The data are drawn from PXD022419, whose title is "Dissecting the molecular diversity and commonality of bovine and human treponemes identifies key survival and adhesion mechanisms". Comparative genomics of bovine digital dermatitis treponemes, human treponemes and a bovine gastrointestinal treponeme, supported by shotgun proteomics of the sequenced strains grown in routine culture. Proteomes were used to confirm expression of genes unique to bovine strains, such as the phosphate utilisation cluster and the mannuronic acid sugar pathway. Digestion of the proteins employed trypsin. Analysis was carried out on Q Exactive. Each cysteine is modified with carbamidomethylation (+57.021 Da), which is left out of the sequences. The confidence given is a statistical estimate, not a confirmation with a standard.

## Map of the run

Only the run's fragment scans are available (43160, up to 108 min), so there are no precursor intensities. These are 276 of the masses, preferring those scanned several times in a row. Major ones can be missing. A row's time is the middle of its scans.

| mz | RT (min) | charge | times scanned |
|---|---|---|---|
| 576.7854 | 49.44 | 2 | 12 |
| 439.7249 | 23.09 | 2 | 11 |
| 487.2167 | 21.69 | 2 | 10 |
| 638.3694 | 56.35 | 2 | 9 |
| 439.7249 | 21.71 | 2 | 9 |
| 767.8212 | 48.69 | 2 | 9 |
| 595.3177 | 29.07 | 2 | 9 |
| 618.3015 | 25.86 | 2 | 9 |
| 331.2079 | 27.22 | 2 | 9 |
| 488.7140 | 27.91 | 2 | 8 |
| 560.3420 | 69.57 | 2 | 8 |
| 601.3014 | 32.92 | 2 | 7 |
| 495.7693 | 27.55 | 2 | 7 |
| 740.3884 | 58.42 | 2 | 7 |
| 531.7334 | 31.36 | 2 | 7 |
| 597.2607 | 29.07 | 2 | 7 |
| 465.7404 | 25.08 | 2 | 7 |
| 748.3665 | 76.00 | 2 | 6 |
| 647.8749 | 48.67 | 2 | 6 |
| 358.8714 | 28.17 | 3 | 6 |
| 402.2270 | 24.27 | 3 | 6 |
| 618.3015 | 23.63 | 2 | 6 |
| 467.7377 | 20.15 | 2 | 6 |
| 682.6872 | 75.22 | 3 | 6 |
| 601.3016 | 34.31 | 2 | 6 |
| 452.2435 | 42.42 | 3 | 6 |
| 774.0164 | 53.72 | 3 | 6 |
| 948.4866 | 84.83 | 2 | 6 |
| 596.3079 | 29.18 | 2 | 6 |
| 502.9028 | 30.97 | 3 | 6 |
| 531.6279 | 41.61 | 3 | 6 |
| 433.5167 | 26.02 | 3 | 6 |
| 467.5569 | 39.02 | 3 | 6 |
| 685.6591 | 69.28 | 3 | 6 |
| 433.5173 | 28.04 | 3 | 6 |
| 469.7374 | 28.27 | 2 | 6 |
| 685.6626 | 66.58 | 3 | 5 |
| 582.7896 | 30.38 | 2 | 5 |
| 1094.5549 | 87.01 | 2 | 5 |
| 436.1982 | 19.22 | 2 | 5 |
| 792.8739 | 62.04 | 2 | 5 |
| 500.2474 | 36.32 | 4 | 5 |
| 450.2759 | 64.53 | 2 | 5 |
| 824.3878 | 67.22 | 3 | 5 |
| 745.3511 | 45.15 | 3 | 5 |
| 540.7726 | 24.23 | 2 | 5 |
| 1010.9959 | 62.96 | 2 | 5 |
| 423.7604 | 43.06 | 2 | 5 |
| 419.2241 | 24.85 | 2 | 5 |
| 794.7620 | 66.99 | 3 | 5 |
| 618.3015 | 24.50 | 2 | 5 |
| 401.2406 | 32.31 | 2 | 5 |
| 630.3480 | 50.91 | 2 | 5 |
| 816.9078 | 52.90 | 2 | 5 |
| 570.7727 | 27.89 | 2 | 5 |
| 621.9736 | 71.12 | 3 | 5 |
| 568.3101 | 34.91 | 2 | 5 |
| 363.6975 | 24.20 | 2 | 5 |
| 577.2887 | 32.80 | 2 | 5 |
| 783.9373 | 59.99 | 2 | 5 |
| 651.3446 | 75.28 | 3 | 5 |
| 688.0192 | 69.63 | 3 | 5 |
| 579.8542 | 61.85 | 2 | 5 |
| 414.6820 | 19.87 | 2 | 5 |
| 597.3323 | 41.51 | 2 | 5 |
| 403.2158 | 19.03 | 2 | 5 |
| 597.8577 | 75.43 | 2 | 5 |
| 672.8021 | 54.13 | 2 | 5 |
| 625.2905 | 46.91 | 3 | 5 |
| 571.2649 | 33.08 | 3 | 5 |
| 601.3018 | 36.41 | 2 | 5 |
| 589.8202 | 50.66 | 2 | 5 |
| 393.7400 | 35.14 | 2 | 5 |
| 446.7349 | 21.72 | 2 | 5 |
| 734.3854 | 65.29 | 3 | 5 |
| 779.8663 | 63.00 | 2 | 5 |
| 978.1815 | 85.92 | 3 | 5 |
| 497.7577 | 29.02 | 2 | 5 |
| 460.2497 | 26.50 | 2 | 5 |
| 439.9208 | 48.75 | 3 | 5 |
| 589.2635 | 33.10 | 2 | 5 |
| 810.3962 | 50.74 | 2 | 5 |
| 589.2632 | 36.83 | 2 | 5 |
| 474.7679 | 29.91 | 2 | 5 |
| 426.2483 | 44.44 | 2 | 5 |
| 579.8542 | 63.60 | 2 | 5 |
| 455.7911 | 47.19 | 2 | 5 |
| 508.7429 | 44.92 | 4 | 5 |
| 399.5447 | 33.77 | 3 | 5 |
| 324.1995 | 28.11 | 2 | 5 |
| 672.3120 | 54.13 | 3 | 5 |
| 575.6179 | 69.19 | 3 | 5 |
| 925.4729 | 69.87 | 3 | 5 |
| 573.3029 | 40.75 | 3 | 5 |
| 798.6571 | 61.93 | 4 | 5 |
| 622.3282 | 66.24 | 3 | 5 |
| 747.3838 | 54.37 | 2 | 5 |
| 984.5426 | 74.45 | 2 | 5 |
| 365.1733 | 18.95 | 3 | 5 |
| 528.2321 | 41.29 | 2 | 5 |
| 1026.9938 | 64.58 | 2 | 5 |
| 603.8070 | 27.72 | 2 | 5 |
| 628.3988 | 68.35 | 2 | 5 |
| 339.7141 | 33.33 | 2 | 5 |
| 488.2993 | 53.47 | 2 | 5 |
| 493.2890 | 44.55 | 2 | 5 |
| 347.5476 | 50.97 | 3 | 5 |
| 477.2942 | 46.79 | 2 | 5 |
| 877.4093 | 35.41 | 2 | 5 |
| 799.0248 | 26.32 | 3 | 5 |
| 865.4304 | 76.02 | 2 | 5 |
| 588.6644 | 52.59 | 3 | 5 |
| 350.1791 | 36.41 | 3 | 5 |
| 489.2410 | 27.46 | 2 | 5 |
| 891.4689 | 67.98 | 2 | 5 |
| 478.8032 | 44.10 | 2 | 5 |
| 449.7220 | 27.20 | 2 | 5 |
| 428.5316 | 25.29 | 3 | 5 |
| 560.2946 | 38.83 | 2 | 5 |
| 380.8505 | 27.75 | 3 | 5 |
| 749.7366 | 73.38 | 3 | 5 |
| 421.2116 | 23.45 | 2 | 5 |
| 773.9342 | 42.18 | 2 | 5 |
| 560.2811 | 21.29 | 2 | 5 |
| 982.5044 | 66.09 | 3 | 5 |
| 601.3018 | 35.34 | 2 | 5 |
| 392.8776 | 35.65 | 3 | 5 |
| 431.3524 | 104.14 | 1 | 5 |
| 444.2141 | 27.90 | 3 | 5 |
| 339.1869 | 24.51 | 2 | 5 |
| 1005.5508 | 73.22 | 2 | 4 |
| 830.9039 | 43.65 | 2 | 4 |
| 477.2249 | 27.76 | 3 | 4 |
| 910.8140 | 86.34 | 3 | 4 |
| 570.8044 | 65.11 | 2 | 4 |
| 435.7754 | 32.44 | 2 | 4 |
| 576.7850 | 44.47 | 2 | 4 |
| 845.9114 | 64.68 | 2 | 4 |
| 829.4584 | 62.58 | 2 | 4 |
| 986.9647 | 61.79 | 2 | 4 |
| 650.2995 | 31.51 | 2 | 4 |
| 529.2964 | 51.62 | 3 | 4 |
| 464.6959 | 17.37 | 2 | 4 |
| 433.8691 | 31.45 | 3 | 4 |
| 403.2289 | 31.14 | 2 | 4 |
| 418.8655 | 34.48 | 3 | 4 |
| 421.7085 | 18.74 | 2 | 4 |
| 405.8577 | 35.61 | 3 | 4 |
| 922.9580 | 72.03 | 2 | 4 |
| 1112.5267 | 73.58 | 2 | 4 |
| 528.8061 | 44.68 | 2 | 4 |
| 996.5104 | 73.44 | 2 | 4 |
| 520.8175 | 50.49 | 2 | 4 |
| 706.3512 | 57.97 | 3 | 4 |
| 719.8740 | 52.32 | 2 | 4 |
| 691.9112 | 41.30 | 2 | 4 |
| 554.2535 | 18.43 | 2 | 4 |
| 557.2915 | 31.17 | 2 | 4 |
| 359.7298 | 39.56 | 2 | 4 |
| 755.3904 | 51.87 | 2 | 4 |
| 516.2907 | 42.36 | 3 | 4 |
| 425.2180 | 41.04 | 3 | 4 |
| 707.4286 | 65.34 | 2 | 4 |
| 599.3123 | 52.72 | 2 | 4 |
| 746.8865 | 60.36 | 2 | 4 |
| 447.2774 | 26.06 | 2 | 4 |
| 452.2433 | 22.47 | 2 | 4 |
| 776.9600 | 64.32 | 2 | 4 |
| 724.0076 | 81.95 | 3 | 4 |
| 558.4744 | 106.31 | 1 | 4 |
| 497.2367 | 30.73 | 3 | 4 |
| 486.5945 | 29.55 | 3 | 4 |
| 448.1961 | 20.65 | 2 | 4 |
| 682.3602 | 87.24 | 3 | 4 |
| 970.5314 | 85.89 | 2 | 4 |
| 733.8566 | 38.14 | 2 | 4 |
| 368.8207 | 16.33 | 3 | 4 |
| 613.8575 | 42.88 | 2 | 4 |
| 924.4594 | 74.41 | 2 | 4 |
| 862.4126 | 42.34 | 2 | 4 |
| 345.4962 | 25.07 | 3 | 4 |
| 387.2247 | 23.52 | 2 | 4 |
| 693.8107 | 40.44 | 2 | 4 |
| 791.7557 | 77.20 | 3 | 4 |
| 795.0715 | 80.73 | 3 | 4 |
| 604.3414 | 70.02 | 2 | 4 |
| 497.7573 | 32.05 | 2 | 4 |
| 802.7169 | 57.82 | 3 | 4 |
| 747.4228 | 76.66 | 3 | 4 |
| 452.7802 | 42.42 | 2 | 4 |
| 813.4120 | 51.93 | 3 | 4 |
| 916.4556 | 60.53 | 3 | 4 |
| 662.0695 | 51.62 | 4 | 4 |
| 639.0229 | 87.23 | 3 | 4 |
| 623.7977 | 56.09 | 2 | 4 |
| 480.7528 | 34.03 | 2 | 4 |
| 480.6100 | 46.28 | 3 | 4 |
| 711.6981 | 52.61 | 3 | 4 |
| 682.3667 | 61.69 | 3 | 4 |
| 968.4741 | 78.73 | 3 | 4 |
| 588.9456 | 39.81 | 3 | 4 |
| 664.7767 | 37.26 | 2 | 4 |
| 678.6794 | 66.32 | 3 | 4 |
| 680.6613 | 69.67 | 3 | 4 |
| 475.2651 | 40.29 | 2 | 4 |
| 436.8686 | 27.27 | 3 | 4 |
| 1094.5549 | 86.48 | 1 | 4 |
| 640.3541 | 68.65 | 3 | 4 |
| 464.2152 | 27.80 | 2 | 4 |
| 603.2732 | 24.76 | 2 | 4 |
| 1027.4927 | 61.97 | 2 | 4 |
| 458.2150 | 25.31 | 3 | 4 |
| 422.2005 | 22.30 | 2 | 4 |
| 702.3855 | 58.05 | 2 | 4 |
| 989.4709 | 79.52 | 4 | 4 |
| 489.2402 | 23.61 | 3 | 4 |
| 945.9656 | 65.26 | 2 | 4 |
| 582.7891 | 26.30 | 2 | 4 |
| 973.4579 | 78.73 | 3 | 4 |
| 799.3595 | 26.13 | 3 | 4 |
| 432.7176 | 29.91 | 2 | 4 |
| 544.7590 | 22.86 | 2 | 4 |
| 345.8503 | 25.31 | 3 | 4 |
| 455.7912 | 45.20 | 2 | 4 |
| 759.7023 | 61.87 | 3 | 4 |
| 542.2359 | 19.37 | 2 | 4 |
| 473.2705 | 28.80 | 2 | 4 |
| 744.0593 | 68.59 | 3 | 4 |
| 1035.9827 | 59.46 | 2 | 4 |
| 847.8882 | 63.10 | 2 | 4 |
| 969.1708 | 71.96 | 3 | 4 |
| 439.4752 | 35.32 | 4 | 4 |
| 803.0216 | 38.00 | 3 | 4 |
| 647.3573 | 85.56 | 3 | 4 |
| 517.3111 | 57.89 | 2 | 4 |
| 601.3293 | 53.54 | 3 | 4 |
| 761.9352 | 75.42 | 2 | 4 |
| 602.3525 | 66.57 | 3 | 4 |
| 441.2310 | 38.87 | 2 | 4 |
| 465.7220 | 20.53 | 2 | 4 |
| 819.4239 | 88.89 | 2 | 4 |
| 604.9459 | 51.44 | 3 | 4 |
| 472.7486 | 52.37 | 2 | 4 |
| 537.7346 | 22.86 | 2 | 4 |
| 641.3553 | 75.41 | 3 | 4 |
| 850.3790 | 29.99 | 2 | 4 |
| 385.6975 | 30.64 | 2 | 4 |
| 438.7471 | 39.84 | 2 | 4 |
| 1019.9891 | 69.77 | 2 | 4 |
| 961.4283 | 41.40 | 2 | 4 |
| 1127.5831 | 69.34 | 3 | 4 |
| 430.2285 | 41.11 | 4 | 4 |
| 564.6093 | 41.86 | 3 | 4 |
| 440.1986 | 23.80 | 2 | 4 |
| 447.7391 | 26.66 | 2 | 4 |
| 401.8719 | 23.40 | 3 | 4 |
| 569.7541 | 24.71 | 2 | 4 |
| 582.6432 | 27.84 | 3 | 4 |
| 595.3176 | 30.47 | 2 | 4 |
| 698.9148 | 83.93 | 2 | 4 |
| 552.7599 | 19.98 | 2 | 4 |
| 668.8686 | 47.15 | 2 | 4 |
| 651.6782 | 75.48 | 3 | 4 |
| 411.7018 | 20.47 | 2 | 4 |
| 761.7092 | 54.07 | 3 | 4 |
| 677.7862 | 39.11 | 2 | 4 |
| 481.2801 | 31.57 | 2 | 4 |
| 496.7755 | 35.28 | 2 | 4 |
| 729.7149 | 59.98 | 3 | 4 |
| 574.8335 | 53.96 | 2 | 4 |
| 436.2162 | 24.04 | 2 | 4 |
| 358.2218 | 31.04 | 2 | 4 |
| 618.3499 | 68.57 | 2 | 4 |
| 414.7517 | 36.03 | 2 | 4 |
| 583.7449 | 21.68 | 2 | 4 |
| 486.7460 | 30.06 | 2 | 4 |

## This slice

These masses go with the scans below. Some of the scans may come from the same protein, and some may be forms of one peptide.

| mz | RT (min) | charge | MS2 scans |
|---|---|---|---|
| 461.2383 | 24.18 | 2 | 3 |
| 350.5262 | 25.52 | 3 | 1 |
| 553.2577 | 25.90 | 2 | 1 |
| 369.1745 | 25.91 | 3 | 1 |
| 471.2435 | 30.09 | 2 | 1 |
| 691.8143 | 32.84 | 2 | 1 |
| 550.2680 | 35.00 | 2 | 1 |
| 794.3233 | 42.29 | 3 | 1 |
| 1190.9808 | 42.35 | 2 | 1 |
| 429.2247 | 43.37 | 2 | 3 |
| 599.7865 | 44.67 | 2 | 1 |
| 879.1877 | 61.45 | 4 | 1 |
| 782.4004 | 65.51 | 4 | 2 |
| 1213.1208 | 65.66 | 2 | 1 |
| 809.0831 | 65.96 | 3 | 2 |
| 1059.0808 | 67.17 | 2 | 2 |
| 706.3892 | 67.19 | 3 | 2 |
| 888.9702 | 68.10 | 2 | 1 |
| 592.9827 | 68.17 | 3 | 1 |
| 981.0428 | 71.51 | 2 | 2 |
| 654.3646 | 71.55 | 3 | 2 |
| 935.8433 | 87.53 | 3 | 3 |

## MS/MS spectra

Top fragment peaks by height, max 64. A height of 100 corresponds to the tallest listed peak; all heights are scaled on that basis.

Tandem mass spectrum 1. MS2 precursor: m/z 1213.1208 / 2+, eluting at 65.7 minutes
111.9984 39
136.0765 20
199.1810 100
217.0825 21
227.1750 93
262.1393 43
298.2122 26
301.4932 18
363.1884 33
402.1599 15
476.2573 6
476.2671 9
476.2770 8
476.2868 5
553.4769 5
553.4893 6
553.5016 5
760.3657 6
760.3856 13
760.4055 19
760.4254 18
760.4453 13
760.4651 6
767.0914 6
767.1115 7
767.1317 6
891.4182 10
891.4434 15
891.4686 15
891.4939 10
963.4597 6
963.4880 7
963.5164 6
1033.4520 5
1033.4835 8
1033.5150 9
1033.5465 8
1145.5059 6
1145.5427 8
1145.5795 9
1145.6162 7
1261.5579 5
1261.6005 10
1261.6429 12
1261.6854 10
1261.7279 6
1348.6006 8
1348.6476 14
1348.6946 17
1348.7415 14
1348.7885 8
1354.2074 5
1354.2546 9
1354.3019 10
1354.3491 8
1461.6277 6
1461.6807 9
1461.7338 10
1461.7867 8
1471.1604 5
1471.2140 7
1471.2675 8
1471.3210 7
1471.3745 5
Peak annotations:
y2+ +DK: 262.1393
y3+ +T: 363.1884
y4+ +L: 476.2671
y7+ +GNL: 760.4254
y8+ +M: 891.4686
y10+ +AA: 1033.5465
b2+ +LI: 227.1750
b3+ +A: 298.2122
a2+: 199.1810
int SE: 217.0825
int ASEN: 402.1599
imm(Y): 136.0765
Candidates: {"LIASENYSSLSVQAAMGNLLTDK": "probable"}

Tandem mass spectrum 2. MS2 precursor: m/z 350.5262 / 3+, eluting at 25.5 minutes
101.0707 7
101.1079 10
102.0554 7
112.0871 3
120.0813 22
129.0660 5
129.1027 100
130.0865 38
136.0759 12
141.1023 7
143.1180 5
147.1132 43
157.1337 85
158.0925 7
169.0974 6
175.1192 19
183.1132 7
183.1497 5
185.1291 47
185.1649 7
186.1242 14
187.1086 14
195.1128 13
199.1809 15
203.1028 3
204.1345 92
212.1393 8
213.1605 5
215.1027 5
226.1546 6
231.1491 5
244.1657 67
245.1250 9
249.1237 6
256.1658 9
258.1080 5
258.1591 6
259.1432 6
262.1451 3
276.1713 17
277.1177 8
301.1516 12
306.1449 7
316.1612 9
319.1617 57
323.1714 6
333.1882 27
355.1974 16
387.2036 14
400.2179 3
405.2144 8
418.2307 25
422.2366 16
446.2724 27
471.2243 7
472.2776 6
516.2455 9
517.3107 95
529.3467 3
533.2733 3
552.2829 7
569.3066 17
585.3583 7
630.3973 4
Peak annotations:
y1+ +K: 147.1132
y2+ +G: 204.1345
y3+ +D: 319.1617
y4+ +V: 418.2307
b2+ +KF: 276.1713
b3+ +E: 405.2144
b4+ +Q: 533.2733
y1-H2O+: 129.1027
y1-NH3+: 130.0865
y2-H2O+: 186.1242
y2-NH3+: 187.1086
y3-H2O+: 301.1516
y4-H2O+: 400.2179
b2-H2O+: 258.1591
b2-NH3+: 259.1432
b3-H2O+: 387.2036
b4-NH3+: 516.2455
a1+: 101.1079
imm(Q): 101.0707
imm(E): 102.0554
imm(F): 120.0813
Candidates: {"KFEQVVDGK": "secure"}

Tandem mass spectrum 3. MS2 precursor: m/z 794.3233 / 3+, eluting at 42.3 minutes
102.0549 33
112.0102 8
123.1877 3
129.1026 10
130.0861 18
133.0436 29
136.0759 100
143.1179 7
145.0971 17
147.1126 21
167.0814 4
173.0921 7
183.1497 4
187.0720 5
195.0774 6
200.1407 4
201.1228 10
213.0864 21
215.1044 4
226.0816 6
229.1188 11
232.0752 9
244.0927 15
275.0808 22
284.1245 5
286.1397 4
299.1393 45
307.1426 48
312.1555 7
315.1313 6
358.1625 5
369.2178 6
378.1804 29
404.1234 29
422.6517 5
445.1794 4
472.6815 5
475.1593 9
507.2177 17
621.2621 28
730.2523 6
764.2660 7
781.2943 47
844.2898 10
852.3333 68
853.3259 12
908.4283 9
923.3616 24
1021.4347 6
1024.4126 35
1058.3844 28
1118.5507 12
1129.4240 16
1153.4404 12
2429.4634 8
Peak annotations:
y1+ +K: 147.1126
y2+ +C: 307.1426
y3+ +A: 378.1804
y4+ +E: 507.2177
y5+ +N: 621.2621
y6+ +C: 781.2943
y7+ +A: 852.3333
y8+ +A: 923.3616
y9+ +T: 1024.4126
y10+ +E: 1153.4404
b6+: 730.2523
b7+ +N: 844.2898
b9+ +VD: 1058.3844
b10+ +A: 1129.4240
y1-H2O+: 129.1026
y1-NH3+: 130.0861
y6-NH3+: 764.2660
a2+: 299.1393
int TA-CO: 145.0971
int TA: 173.0921
int DA: 187.0720
int VE-CO: 201.1228
int EN-H2O: 226.0816
int VE: 229.1188
int AC: 232.0752
int EN: 244.0927
int CN: 275.0808
int VDA: 286.1397
int NEA: 315.1313
int CEN: 404.1234
int ACNE: 475.1593
imm(E): 102.0549
imm(C(cam)): 133.0436
imm(Y): 136.0759
Candidates: {"YYGGCENVDAVETAACNEACK": "secure"}

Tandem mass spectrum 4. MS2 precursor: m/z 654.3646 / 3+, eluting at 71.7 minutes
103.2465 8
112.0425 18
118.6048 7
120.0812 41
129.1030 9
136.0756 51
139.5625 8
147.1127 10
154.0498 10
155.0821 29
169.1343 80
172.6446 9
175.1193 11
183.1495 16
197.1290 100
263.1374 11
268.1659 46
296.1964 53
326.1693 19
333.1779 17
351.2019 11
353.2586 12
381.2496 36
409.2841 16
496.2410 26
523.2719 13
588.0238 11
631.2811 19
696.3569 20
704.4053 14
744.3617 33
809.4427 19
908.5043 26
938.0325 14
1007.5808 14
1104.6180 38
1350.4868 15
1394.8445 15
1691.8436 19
Peak annotations:
y1+ +K: 147.1127
y3+ +AD: 333.1779
y4+ +Y: 496.2410
y6+ +TV: 696.3569
y7+ +I: 809.4427
y8+ +V: 908.5043
y9+ +V: 1007.5808
b6+: 631.2811
b7+ +I: 744.3617
y1-H2O+: 129.1030
int PGL: 268.1659
int PVV: 296.1964
int PGLI: 381.2496
int IPVV: 409.2841
imm(Y): 136.0756
Candidates: {"SM[Oxidation]EPGLIIPVVITVYADK": "secure"}

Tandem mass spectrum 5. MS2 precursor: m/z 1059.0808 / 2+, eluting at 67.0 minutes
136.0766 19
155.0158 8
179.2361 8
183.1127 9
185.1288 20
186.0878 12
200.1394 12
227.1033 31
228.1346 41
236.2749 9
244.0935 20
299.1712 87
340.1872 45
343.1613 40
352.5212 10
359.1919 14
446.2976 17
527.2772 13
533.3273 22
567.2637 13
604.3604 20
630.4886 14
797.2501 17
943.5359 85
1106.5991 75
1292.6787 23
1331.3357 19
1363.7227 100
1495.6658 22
Peak annotations:
y4+: 446.2976
y5+ +S: 533.3273
y6+ +A: 604.3604
y9+ +PEI: 943.5359
y10+ +Y: 1106.5991
y12+ +SV: 1292.6787
y13+ +A: 1363.7227
b2+ +LA: 185.1288
b3+ +N: 299.1712
b5+ +LD: 527.2772
int IASS: 359.1919
imm(Y): 136.0766
Candidates: {"LANLDQVASVYPEIASSIVK": "probable"}

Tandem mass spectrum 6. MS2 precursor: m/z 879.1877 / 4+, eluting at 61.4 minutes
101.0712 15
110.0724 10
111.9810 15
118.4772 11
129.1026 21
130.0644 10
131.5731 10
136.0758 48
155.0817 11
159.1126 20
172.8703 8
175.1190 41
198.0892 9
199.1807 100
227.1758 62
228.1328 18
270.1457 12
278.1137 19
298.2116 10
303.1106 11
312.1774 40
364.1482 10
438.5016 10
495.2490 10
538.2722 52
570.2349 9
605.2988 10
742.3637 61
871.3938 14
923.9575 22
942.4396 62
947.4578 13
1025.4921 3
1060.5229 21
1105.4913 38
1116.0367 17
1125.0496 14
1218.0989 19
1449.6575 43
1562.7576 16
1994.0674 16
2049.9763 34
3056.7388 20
Peak annotations:
y1+ +R: 175.1190
y2+ +H: 312.1774
y4+ +PE: 538.2722
y6+ +GF: 742.3637
y7+ +E: 871.3938
y8+ +A: 942.4396
y9+ +Y: 1105.4913
y12+ +TDK: 1449.6575
y13+ +L: 1562.7576
y16++ +GNL: 923.9575
y19++ +AAM: 1060.5229
b2+ +LI: 227.1758
b3+ +A: 298.2116
y20-NH3++: 1116.0367
b9-H2O+: 947.4578
a2+: 199.1807
int VQ: 228.1328
int NY: 278.1137
int MGN: 303.1106
int YAE: 364.1482
imm(Q): 101.0712
imm(H): 110.0724
imm(Y): 136.0758
Candidates: {"LIASENYSSLSVQAAMGNLLTDKYAEGFPEHR isolated at M+2": "favoured", "LIASENYSSLSVQ[Deamidated]AAMGNLLTDKYAEGFPEHR isolated at M+1": "outside chance"}
Deamidation and a 13C precursor both add about 1 Da.

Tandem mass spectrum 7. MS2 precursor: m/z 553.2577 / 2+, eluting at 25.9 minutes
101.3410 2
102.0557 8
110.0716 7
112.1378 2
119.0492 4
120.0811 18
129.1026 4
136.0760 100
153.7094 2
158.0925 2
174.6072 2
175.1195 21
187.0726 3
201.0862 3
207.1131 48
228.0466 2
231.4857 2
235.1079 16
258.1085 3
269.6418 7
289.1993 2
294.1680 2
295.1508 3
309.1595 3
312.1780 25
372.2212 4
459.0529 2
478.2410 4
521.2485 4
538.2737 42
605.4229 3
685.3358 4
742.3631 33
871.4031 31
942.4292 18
Peak annotations:
y1+ +R: 175.1195
y2+ +H: 312.1780
y4+ +PE: 538.2737
y4++: 269.6418
y5+ +F: 685.3358
y6+ +G: 742.3631
y7+ +E: 871.4031
y8+ +A: 942.4292
b2+ +YA: 235.1079
y1-NH3+: 158.0925
y2-H2O+: 294.1680
y2-NH3+: 295.1508
y4-NH3+: 521.2485
a2+: 207.1131
int EG: 187.0726
int AE: 201.0862
int AEG: 258.1085
imm(E): 102.0557
imm(H): 110.0716
imm(F): 120.0811
imm(Y): 136.0760
Candidates: {"YAEGFPEHR": "secure"}

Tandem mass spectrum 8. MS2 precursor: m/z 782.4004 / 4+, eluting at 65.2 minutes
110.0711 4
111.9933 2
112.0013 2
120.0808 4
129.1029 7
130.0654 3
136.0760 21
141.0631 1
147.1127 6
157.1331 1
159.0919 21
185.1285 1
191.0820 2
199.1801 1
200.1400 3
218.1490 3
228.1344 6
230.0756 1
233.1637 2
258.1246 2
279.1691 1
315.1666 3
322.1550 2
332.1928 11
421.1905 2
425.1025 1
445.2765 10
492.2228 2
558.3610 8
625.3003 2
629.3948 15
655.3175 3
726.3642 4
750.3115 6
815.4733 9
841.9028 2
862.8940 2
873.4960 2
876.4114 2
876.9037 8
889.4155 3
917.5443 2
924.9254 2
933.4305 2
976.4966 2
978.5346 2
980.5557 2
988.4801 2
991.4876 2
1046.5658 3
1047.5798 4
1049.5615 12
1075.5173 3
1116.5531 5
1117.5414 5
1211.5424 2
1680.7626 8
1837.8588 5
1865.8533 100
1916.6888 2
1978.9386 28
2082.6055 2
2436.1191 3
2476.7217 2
Peak annotations:
y1+ +K: 147.1127
y2+ +A: 218.1490
y3+ +N: 332.1928
y4+ +L: 445.2765
y5+ +I: 558.3610
y6+ +A: 629.3948
y7+ +W: 815.4733
y8+ +Y: 978.5346
y9+ +A: 1049.5615
b6+: 655.3175
b7+ +A: 726.3642
b8+ +Y: 889.4155
b9+ +V: 988.4801
b10+ +Q: 1116.5531
b16+: 1680.7626
b17++ +A: 876.4114
b18+ +N: 1865.8533
b18++: 933.4305
b19+ +I: 1978.9386
y1-H2O+: 129.1029
y2-H2O+: 200.1400
y3-NH3+: 315.1666
b18-NH3++: 924.9254
a2+: 233.1637
a18+: 1837.8588
int AI-CO: 157.1331
int AI: 185.1285
int VQ: 228.1344
int WA: 258.1246
int AYWA: 492.2228
imm(H): 110.0711
imm(F): 120.0808
imm(Y): 136.0760
imm(W): 159.0919
Candidates: {"IFGAEHAYVQPHSGADANIVAYWAILNAK": "secure"}

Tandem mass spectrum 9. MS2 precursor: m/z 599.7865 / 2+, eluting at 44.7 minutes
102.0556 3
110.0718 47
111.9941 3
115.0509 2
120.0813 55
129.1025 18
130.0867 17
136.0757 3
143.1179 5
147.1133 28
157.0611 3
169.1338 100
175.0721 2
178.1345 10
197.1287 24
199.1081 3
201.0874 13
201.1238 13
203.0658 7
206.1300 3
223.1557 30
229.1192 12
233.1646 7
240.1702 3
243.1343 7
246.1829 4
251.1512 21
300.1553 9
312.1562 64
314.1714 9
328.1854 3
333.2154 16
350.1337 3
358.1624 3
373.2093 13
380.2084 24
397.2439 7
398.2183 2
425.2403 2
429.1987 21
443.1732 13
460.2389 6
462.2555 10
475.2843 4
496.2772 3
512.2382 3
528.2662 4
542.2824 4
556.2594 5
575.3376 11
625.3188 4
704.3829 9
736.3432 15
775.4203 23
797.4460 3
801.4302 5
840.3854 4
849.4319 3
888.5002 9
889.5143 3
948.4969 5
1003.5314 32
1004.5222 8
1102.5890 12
Peak annotations:
y1+ +K: 147.1133
y3+ +PE: 373.2093
y4+ +S: 460.2389
y6+ +FE: 736.3432
y7+ +I: 849.4319
y9++ +DF: 556.2594
b2+ +SD: 203.0658
b3+ +F: 350.1337
y1-H2O+: 129.1025
y1-NH3+: 130.0867
a2+: 175.0721
imm(E): 102.0556
imm(F): 120.0813
Candidates: {"SDFIFESPEK": "secure"}
Probably mixed in: HLFPTEDLVK [z=2] - y2+ 246.1829, b2+ 251.1512, b3+ 398.2183, y6+ 704.3829, y7+ 801.4302, b7+ 840.3854, y8+ 948.4969

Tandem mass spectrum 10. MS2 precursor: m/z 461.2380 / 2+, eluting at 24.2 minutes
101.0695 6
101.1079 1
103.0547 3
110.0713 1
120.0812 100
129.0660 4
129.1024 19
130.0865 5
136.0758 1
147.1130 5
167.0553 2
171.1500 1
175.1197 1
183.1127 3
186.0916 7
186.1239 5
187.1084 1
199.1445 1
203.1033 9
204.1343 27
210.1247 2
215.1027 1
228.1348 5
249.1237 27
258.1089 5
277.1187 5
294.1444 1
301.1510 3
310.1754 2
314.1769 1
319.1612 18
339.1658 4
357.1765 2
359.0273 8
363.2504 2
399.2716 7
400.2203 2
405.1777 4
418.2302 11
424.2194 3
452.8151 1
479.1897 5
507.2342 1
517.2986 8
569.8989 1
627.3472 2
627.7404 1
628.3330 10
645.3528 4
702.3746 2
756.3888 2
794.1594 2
Compared with scan 2, the neutral mass is about 128.10 Da lighter. The peaks in common include that scan's y1+, y2+, y3+ and y4+. Moved by the same mass: that scan's b3+ to 277.1187 (b2+ here), b4+ to 405.1777 (b3+ here).
Peak annotations:
y1+ +K: 147.1130
y2+ +G: 204.1343
y3+ +D: 319.1612
y4+ +V: 418.2302
y5+ +V: 517.2986
y6+ +Q: 645.3528
b2+ +FE: 277.1187
b3+ +Q: 405.1777
y1-H2O+: 129.1024
y1-NH3+: 130.0865
y2-H2O+: 186.1239
y2-NH3+: 187.1084
y3-H2O+: 301.1510
y4-H2O+: 400.2203
y6-H2O+: 627.3472
y6-NH3+: 628.3330
y6-H2O++: 314.1769
y7-H2O+: 756.3888
a2+: 249.1237
int VV-CO: 171.1500
int VV: 199.1445
int VD: 215.1027
int QV: 228.1348
int EQ: 258.1089
int EQV-H2O: 339.1658
int EQV: 357.1765
imm(Q): 101.0695
imm(K): 101.1079
imm(F): 120.0812
Candidates: {"FEQVVDGK": "secure"}

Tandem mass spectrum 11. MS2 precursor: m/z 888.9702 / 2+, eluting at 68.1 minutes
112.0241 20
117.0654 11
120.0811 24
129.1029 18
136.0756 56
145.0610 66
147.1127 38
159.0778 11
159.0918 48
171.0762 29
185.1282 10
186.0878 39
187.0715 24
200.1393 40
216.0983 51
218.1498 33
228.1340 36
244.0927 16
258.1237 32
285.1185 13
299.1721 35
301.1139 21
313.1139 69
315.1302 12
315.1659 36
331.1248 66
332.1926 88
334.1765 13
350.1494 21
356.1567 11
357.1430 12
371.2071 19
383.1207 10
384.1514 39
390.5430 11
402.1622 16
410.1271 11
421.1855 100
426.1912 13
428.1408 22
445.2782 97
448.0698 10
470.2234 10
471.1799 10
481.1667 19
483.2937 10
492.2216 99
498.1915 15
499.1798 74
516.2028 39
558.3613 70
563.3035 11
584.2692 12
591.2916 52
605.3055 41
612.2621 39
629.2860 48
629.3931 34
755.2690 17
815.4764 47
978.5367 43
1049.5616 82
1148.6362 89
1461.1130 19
Compared with scan 8, the neutral mass is about 1349.65 Da lighter. Shared peaks include that scan's y2+, y3+, y4+, y5+, y6+, y7+, y8+ and y9+. Moved by the same mass: scan 8's b16+ to 331.1248 (b4+ here), b18+ to 516.2028 (b6+ here), b19+ to 629.2860 (b7+ here).
Peak annotations:
y1+ +K: 147.1127
y2+ +A: 218.1498
y3+ +N: 332.1926
y4+ +L: 445.2782
y5+ +I: 558.3613
y6+ +A: 629.3931
y7+ +W: 815.4764
y8+ +Y: 978.5367
y9+ +A: 1049.5616
y10+ +V: 1148.6362
b2+ +SG: 145.0610
b3+ +A: 216.0983
b4+ +D: 331.1248
b5+ +A: 402.1622
b6+ +N: 516.2028
b7+ +I: 629.2860
y1-H2O+: 129.1029
y2-H2O+: 200.1393
y3-NH3+: 315.1659
b4-H2O+: 313.1139
b5-H2O+: 384.1514
b6-H2O+: 498.1915
b6-NH3+: 499.1798
b7-NH3+: 612.2621
a2+: 117.0654
int AD-CO: 159.0778
int AI: 185.1282
int AN: 186.0878
int AD: 187.0715
int NI: 228.1340
int GAD: 244.0927
int WA: 258.1237
int ANI: 299.1721
int DAN: 301.1139
int GADA: 315.1302
int VAY: 334.1765
int YW: 350.1494
int WAI: 371.2071
int AYW: 421.1855
int AYWA: 492.2216
imm(Y): 136.0756
imm(W): 159.0918
Candidates: {"SGADANIVAYWAILNAK": "secure"}

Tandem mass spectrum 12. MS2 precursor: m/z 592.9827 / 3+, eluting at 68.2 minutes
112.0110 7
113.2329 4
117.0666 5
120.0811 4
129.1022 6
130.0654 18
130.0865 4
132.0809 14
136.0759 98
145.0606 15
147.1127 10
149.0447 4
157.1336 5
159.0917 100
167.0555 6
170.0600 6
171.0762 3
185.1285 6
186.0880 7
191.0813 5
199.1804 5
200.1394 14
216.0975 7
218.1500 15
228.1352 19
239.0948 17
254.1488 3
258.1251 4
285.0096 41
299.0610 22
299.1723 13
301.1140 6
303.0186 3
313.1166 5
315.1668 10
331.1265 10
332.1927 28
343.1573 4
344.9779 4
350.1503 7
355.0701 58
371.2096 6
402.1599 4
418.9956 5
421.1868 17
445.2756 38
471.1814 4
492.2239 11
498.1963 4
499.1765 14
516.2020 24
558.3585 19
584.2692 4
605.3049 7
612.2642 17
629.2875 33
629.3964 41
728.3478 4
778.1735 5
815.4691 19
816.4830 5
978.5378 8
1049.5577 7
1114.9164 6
Same neutral mass as scan 11, at another charge and at about the same time. Recurring here: that scan's y1+, y2+, y3+, y4+, y5+, y6+, y7+ and y8+.
Peak annotations:
y1+ +K: 147.1127
y2+ +A: 218.1500
y3+ +N: 332.1927
y4+ +L: 445.2756
y5+ +I: 558.3585
y6+ +A: 629.3964
y7+ +W: 815.4691
y8+ +Y: 978.5378
b2+ +SG: 145.0606
b3+ +A: 216.0975
b4+ +D: 331.1265
b5+ +A: 402.1599
b6+ +N: 516.2020
b7+ +I: 629.2875
b8+ +V: 728.3478
y1-H2O+: 129.1022
y1-NH3+: 130.0865
y2-H2O+: 200.1394
y3-NH3+: 315.1668
b4-H2O+: 313.1166
b6-H2O+: 498.1963
b6-NH3+: 499.1765
b7-NH3+: 612.2642
a2+: 117.0666
int AI-CO: 157.1336
int AI: 185.1285
int AN: 186.0880
int NI: 228.1352
int WA: 258.1251
int ANI: 299.1723
int DAN: 301.1140
int YW: 350.1503
int WAI: 371.2096
int AYW: 421.1868
int AYWA: 492.2239
imm(Y): 136.0759
imm(W): 159.0917
Candidates: {"SGADANIVAYWAILNAK": "secure"}

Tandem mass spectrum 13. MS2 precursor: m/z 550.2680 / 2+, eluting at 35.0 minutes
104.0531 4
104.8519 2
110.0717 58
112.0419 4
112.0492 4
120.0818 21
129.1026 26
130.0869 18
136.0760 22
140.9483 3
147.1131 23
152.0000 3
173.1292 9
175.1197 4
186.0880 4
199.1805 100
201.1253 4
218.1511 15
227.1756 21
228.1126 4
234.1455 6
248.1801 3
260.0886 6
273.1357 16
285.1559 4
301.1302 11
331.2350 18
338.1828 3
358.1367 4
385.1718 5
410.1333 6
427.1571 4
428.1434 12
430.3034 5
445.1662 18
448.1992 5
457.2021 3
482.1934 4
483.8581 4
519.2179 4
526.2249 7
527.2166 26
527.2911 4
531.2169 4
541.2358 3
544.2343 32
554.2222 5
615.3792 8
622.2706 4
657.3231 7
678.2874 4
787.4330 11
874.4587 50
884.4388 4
Peak annotations:
y1+ +K: 147.1131
y2+ +S: 234.1455
b2+ +HY: 301.1302
b3+ +F: 448.1992
y1-H2O+: 129.1026
y1-NH3+: 130.0869
a2+: 273.1357
imm(M): 104.0531
imm(H): 110.0717
imm(F): 120.0818
imm(Y): 136.0760
Candidates: {"HYFSSMISK": "probable"}

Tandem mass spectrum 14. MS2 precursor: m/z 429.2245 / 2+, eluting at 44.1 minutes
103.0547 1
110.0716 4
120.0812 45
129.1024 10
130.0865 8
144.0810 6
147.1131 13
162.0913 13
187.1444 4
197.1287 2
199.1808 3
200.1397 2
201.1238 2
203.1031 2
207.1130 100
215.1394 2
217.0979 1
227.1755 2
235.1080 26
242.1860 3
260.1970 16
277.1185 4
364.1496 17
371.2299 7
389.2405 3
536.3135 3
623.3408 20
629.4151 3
Peak annotations:
y1+ +K: 147.1131
y2+ +L: 260.1970
y3+ +E: 389.2405
y4+ +F: 536.3135
y5+ +S: 623.3408
b2+ +SF: 235.1080
y1-H2O+: 129.1024
y1-NH3+: 130.0865
y2-H2O+: 242.1860
y3-H2O+: 371.2299
b2-H2O+: 217.0979
a2+: 207.1130
int FE: 277.1185
int SFE: 364.1496
imm(F): 120.0812
Candidates: {"SFSFELK": "secure"}

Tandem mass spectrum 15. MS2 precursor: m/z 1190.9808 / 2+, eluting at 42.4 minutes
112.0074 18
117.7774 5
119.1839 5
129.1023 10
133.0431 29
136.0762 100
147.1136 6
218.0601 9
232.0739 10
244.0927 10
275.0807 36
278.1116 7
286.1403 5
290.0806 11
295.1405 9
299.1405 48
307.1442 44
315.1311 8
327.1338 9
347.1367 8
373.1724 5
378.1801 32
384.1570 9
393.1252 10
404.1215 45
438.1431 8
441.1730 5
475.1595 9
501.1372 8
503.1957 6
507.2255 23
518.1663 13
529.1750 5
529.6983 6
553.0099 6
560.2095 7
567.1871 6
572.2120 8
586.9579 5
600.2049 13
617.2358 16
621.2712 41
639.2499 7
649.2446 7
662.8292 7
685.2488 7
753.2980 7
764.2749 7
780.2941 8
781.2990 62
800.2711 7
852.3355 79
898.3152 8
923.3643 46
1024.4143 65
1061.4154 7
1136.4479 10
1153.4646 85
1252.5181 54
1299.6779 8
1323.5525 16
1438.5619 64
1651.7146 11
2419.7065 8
The same neutral mass as scan 3, in a different charge state and at about the same time. Recurring here: scan 3's y3+, y4+, y5+, y6+, y7+, y8+, y9+ and y10+.
Peak annotations:
y1+ +K: 147.1136
y2+ +C: 307.1442
y3+ +A: 378.1801
y4+ +E: 507.2255
y5+ +N: 621.2712
y6+ +C: 781.2990
y7+ +A: 852.3355
y8+ +A: 923.3643
y9+ +T: 1024.4143
y10+ +E: 1153.4646
y11+ +V: 1252.5181
y12+ +A: 1323.5525
y15+ +NVD: 1651.7146
b2+ +YY: 327.1338
b3+ +G: 384.1570
b4+ +G: 441.1730
y1-H2O+: 129.1023
y6-NH3+: 764.2749
y10-NH3+: 1136.4479
a2+: 299.1405
int GC: 218.0601
int AC: 232.0739
int EN: 244.0927
int CN: 275.0807
int YGG: 278.1116
int VDA: 286.1403
int CE: 290.0806
int NEA: 315.1311
int ETAA: 373.1724
int CEN: 404.1215
int YGGC: 438.1431
int ACNE: 475.1595
int CENV: 503.1957
imm(C(cam)): 133.0431
imm(Y): 136.0762
Candidates: {"YYGGCENVDAVETAACNEACK": "secure"}

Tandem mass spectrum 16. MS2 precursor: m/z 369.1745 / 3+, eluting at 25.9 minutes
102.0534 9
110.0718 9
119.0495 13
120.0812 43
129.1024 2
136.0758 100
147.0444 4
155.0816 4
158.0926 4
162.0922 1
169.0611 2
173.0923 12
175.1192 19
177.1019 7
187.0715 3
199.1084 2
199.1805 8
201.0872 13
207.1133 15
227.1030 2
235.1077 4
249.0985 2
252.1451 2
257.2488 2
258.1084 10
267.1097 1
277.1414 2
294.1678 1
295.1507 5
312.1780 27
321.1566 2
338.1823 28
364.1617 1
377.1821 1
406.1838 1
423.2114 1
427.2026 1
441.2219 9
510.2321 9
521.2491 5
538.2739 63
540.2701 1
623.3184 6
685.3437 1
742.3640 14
Same neutral mass as scan 7, at another charge and at about the same time. Shared peaks include scan 7's b2+, y1+, y2+, y4+, y5+ and y6+.
Peak annotations:
y1+ +R: 175.1192
y2+ +H: 312.1780
y3+ +E: 441.2219
y4+ +P: 538.2739
y5+ +F: 685.3437
y6+ +G: 742.3640
b2+ +YA: 235.1077
y1-NH3+: 158.0926
y2-H2O+: 294.1678
y2-NH3+: 295.1507
y3-H2O+: 423.2114
y4-NH3+: 521.2491
y7-H2O++: 427.2026
a2+: 207.1133
int EG-H2O: 169.0611
int AE-CO: 173.0923
int EG: 187.0715
int PE-CO: 199.1084
int AE: 201.0872
int PE: 227.1030
int EH-H2O: 249.0985
int AEG: 258.1084
int EH: 267.1097
int PEH: 364.1617
imm(H): 110.0718
imm(F): 120.0812
imm(Y): 136.0758
Candidates: {"YAEGFPEHR": "secure"}

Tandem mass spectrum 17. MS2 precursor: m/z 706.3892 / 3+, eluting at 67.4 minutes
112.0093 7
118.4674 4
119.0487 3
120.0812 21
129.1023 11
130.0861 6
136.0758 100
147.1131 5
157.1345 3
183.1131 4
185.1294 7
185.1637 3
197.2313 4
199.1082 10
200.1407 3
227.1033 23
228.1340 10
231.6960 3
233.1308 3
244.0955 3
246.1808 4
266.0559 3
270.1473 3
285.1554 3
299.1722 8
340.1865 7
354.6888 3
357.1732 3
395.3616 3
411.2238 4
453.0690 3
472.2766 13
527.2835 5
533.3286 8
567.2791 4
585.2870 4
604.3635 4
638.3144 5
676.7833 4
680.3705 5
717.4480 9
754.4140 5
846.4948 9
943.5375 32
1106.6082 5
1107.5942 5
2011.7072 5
The same neutral mass as scan 5, at another charge and at about the same time. The peaks in common include scan 5's b2+, b3+, b5+, y5+, y6+, y9+ and y10+.
Peak annotations:
y1+ +K: 147.1131
y2+ +V: 246.1808
y5+ +SSI: 533.3286
y6+ +A: 604.3635
y7+ +I: 717.4480
y8+ +E: 846.4948
y9+ +P: 943.5375
y9++: 472.2766
y10+ +Y: 1106.6082
b2+ +LA: 185.1294
b3+ +N: 299.1722
b5+ +LD: 527.2835
b7+ +QV: 754.4140
y1-H2O+: 129.1023
y1-NH3+: 130.0861
b6-NH3+: 638.3144
a2+: 157.1345
int PE-CO: 199.1082
int NL-CO: 200.1407
int PE: 227.1033
int NL: 228.1340
int PEI: 340.1865
int PEIA: 411.2238
int PEIASS: 585.2870
imm(Y): 136.0758
Candidates: {"LANLDQVASVYPEIASSIVK": "secure"}

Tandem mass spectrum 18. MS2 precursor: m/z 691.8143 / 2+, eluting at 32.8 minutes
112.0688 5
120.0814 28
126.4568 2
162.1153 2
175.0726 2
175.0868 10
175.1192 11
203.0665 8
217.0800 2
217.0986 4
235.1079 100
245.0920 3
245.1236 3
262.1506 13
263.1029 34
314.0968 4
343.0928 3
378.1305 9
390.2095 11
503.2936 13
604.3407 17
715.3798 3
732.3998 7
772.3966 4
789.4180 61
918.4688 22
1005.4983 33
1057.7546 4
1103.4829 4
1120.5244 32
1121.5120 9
Peak annotations:
y1+ +R: 175.1192
y2+ +S: 262.1506
y3+ +Q: 390.2095
y4+ +L: 503.2936
y5+ +T: 604.3407
y6+ +Q: 732.3998
y7+ +G: 789.4180
y8+ +E: 918.4688
y9+ +S: 1005.4983
y10+ +D: 1120.5244
b2+ +DF: 263.1029
b3+ +D: 378.1305
y2-NH3+: 245.1236
y6-NH3+: 715.3798
y7-NH3+: 772.3966
b2-H2O+: 245.0920
a2+: 235.1079
int DS-CO: 175.0726
int DS: 203.0665
int SE: 217.0800
imm(F): 120.0814
Candidates: {"DFDSEGQTLQSR": "secure"}

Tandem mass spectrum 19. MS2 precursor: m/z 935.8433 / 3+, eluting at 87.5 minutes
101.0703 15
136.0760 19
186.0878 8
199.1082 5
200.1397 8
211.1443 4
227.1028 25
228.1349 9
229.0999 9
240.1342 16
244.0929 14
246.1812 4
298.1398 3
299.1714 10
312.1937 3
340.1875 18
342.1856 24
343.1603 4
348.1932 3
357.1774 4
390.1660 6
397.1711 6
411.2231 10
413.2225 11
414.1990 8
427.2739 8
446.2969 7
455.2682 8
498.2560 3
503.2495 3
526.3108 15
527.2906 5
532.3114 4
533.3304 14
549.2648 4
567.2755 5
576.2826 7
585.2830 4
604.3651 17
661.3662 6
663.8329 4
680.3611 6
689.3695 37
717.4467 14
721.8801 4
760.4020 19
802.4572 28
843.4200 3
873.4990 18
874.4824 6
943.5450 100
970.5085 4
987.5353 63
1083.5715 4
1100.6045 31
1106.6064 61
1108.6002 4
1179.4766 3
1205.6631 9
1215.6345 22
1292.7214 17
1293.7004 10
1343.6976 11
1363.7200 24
Compared with scan 5, the neutral mass is about 688.36 Da heavier. Shared peaks include scan 5's y4+, y5+, y6+, y9+, y10+ and y13+. Moved by the same mass: that scan's b2+ to 873.4990 (b8+ here), b3+ to 987.5353 (b9+ here), b5+ to 1215.6345 (b11+ here).
Peak annotations:
y2+ +VK: 246.1812
y4+ +SI: 446.2969
y5+ +S: 533.3304
y6+ +A: 604.3651
y7+ +I: 717.4467
y9+ +PE: 943.5450
y10+ +Y: 1106.6064
y11+ +V: 1205.6631
y12+ +S: 1292.7214
y13+ +A: 1363.7200
b2+ +LP: 211.1443
b3+ +M: 342.1856
b4+ +I: 455.2682
b5+ +A: 526.3108
b6+ +Y: 689.3695
b7+ +L: 802.4572
b8+ +A: 873.4990
b9+ +N: 987.5353
b10+ +L: 1100.6045
b11+ +D: 1215.6345
b12+ +Q: 1343.6976
b9-NH3+: 970.5085
b10-NH3+: 1083.5715
a4+: 427.2739
int AN: 186.0878
int PE-CO: 199.1082
int NL-CO: 200.1397
int PE: 227.1028
int NL: 228.1349
int PM: 229.0999
int DQ: 244.0929
int LAN: 299.1714
int PEI: 340.1875
int NLD: 343.1603
int IAY: 348.1932
int LDQ: 357.1774
int YPE: 390.1660
int PEIA: 411.2231
int PMIA: 413.2225
int ANLD: 414.1990
int PEIAS: 498.2560
int YPEI: 503.2495
int PMIAY: 576.2826
int PEIASS: 585.2830
imm(Q): 101.0703
imm(Y): 136.0760
Candidates: {"LPMIAYLANLDQVASVYPEIASSIVK": "secure"}

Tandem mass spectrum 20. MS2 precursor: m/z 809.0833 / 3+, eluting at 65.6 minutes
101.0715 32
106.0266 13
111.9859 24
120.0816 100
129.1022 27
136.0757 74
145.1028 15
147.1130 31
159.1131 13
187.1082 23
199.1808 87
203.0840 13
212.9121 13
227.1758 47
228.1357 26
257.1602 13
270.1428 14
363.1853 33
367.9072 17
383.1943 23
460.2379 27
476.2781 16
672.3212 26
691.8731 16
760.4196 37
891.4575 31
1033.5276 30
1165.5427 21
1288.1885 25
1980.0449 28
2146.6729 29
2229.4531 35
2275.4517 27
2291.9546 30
Same neutral mass as scan 1, in a different charge state and at about the same time. Shared peaks include scan 1's b2+, y3+, y4+, y7+, y8+ and y10+.
Peak annotations:
y1+ +K: 147.1130
y3+ +TD: 363.1853
y4+ +L: 476.2781
y7+ +GNL: 760.4196
y8+ +M: 891.4575
y10+ +AA: 1033.5276
b2+ +LI: 227.1758
y1-H2O+: 129.1022
a2+: 199.1808
imm(Q): 101.0715
imm(Y): 136.0757
Candidates: {"LIASENYSSLSVQAAMGNLLTDK": "probable"}

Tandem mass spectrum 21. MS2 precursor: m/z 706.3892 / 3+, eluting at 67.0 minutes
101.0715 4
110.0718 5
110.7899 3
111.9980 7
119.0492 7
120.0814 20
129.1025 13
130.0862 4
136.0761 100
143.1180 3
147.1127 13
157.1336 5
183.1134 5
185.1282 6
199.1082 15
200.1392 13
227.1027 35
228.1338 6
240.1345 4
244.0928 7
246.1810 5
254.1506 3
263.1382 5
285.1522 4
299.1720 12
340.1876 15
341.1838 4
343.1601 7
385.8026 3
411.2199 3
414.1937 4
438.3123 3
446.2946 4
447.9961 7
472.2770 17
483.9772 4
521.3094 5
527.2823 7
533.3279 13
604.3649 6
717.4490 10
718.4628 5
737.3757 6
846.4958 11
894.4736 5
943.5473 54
The same precursor as scan 17 and at about the same time. Recurring here: that scan's y1+, y2+, y5+, y6+, y7+, y8+, y9+ and y9++.
Peak annotations:
y1+ +K: 147.1127
y2+ +V: 246.1810
y4+ +SI: 446.2946
y5+ +S: 533.3279
y6+ +A: 604.3649
y7+ +I: 717.4490
y8+ +E: 846.4958
y9+ +P: 943.5473
y9++: 472.2770
b2+ +LA: 185.1282
b3+ +N: 299.1720
b5+ +LD: 527.2823
y1-H2O+: 129.1025
y1-NH3+: 130.0862
b7-NH3+: 737.3757
b9-H2O+: 894.4736
a2+: 157.1336
int PE-CO: 199.1082
int NL-CO: 200.1392
int PE: 227.1027
int NL: 228.1338
int DQ: 244.0928
int VY: 263.1382
int PEI: 340.1876
int NLD: 343.1601
imm(Q): 101.0715
imm(Y): 136.0761
Candidates: {"LANLDQVASVYPEIASSIVK": "secure"}

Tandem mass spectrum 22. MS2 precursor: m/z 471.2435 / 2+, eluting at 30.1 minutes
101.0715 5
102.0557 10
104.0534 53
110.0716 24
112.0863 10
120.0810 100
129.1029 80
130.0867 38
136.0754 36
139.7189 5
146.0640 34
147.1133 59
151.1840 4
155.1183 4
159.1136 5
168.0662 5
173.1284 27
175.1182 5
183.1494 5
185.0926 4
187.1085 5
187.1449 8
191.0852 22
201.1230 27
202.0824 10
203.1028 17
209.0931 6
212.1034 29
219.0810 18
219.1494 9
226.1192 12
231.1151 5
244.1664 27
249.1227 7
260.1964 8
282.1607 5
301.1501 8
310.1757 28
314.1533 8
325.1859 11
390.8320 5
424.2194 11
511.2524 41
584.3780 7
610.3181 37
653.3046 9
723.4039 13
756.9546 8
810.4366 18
Peak annotations:
y1+ +K: 147.1133
y2+ +Y: 310.1757
y3+ +N: 424.2194
y4+ +S: 511.2524
y5+ +V: 610.3181
y6+ +I: 723.4039
y7+ +S: 810.4366
b2+ +MS: 219.0810
y1-H2O+: 129.1029
y1-NH3+: 130.0867
b3-H2O+: 314.1533
a2+: 191.0852
int VS-CO: 159.1136
int SI-CO: 173.1284
int VS: 187.1085
int SI: 201.1230
int SN: 202.0824
int VSN: 301.1501
imm(M): 104.0534
imm(Y): 136.0754
Candidates: {"MSIVSNYK": "secure"}

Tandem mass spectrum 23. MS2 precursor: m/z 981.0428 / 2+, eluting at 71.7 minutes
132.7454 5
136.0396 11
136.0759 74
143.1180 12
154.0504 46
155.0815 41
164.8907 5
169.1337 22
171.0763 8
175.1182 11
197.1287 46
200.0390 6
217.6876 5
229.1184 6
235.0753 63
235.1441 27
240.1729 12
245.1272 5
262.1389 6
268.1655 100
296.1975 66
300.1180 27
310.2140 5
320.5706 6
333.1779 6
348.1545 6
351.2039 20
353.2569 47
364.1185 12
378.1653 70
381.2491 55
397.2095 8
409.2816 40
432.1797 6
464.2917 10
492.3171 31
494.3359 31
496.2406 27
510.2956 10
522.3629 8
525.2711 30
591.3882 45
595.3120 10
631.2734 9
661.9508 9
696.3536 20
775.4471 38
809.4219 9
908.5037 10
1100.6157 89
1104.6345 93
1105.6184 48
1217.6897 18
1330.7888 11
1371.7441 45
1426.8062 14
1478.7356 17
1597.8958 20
The same neutral mass as scan 4, in a different charge state and at about the same time. Recurring here: scan 4's b6+, y3+, y4+, y6+ and y8+.
Peak annotations:
y2+ +DK: 262.1389
y3+ +A: 333.1779
y4+ +Y: 496.2406
y5+ +V: 595.3120
y6+ +T: 696.3536
y8+ +VI: 908.5037
y10+ +PV: 1104.6345
y11+ +I: 1217.6897
y12+ +I: 1330.7888
b2+ +SM[Oxidation]: 235.0753
b3+ +E: 364.1185
b6+ +PGL: 631.2734
b2-CH4SO+: 171.0763
b3-CH4SO+: 300.1180
int PGL: 268.1655
int PVV: 296.1975
int IPV: 310.2140
int PGLI: 381.2491
int EPGL: 397.2095
int IPVV: 409.2816
int PGLII: 494.3359
int PGLIIP: 591.3882
imm(Y): 136.0759
Candidates: {"SM[Oxidation]EPGLIIPVVITVYADK": "secure"}

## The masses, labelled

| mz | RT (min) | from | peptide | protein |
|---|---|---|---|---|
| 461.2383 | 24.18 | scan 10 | FEQVVDGK | glyA |
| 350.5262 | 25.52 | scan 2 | KFEQVVDGK | glyA |
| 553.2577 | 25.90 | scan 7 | YAEGFPEHR | glyA |
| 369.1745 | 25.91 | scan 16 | YAEGFPEHR | glyA |
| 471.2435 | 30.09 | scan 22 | MSIVSNYK | Uncharacterized protein (A0AAE6IX86) |
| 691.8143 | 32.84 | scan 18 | DFDSEGQTLQSR | Uncharacterized protein (A0AAE6IX86) |
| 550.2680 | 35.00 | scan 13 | HYFSSMISK | Uncharacterized protein (A0AAE6IX86) |
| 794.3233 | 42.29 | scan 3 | YYGGCENVDAVETAACNEACK | glyA |
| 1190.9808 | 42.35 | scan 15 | YYGGCENVDAVETAACNEACK | glyA |
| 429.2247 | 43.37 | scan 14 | SFSFELK | rplK |
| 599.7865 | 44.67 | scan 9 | SDFIFESPEK | Uncharacterized protein (A0AAE6IX86) |
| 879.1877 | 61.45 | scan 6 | LIASENYSSLSVQAAMGNLLTDKYAEGFPEHR isolated at M+2 (uncertain) | glyA |
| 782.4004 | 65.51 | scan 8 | IFGAEHAYVQPHSGADANIVAYWAILNAK | glyA |
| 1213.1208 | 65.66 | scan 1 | LIASENYSSLSVQAAMGNLLTDK | glyA |
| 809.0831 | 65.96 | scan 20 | LIASENYSSLSVQAAMGNLLTDK | glyA |
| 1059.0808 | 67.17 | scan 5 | LANLDQVASVYPEIASSIVK | glyA |
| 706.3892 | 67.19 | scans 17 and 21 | LANLDQVASVYPEIASSIVK | glyA |
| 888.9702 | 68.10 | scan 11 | SGADANIVAYWAILNAK | glyA |
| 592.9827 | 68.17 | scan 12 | SGADANIVAYWAILNAK | glyA |
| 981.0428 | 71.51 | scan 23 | SM[Oxidation]EPGLIIPVVITVYADK | rplK |
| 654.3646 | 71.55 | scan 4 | SM[Oxidation]EPGLIIPVVITVYADK | rplK |
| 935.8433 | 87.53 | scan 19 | LPMIAYLANLDQVASVYPEIASSIVK | glyA |

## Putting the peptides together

- Scans 1, 2, 3, 5, 6, 7, 8, 10, 11, 12, 15, 16, 17, 19, 20 and 21: 10 peptides of Serine hydroxymethyltransferase (glyA, S6A353, Treponema pedis). These scans cover residues 18-43, 54-135 and 143-151 of its 506 residues.
- Scans 4, 14 and 23: 2 peptides of Large ribosomal subunit protein uL11 (rplK, S5ZS92, Treponema pedis). These scans cover residues 37-61 of its 131 residues.
- Scans 9, 13, 18 and 22: 4 peptides of Uncharacterized protein (FUT82_14435, A0AAE6IX86, Treponema phagedenis). These scans cover residues 40-51, 120-127, 215-224 and 248-256 of its 288 residues.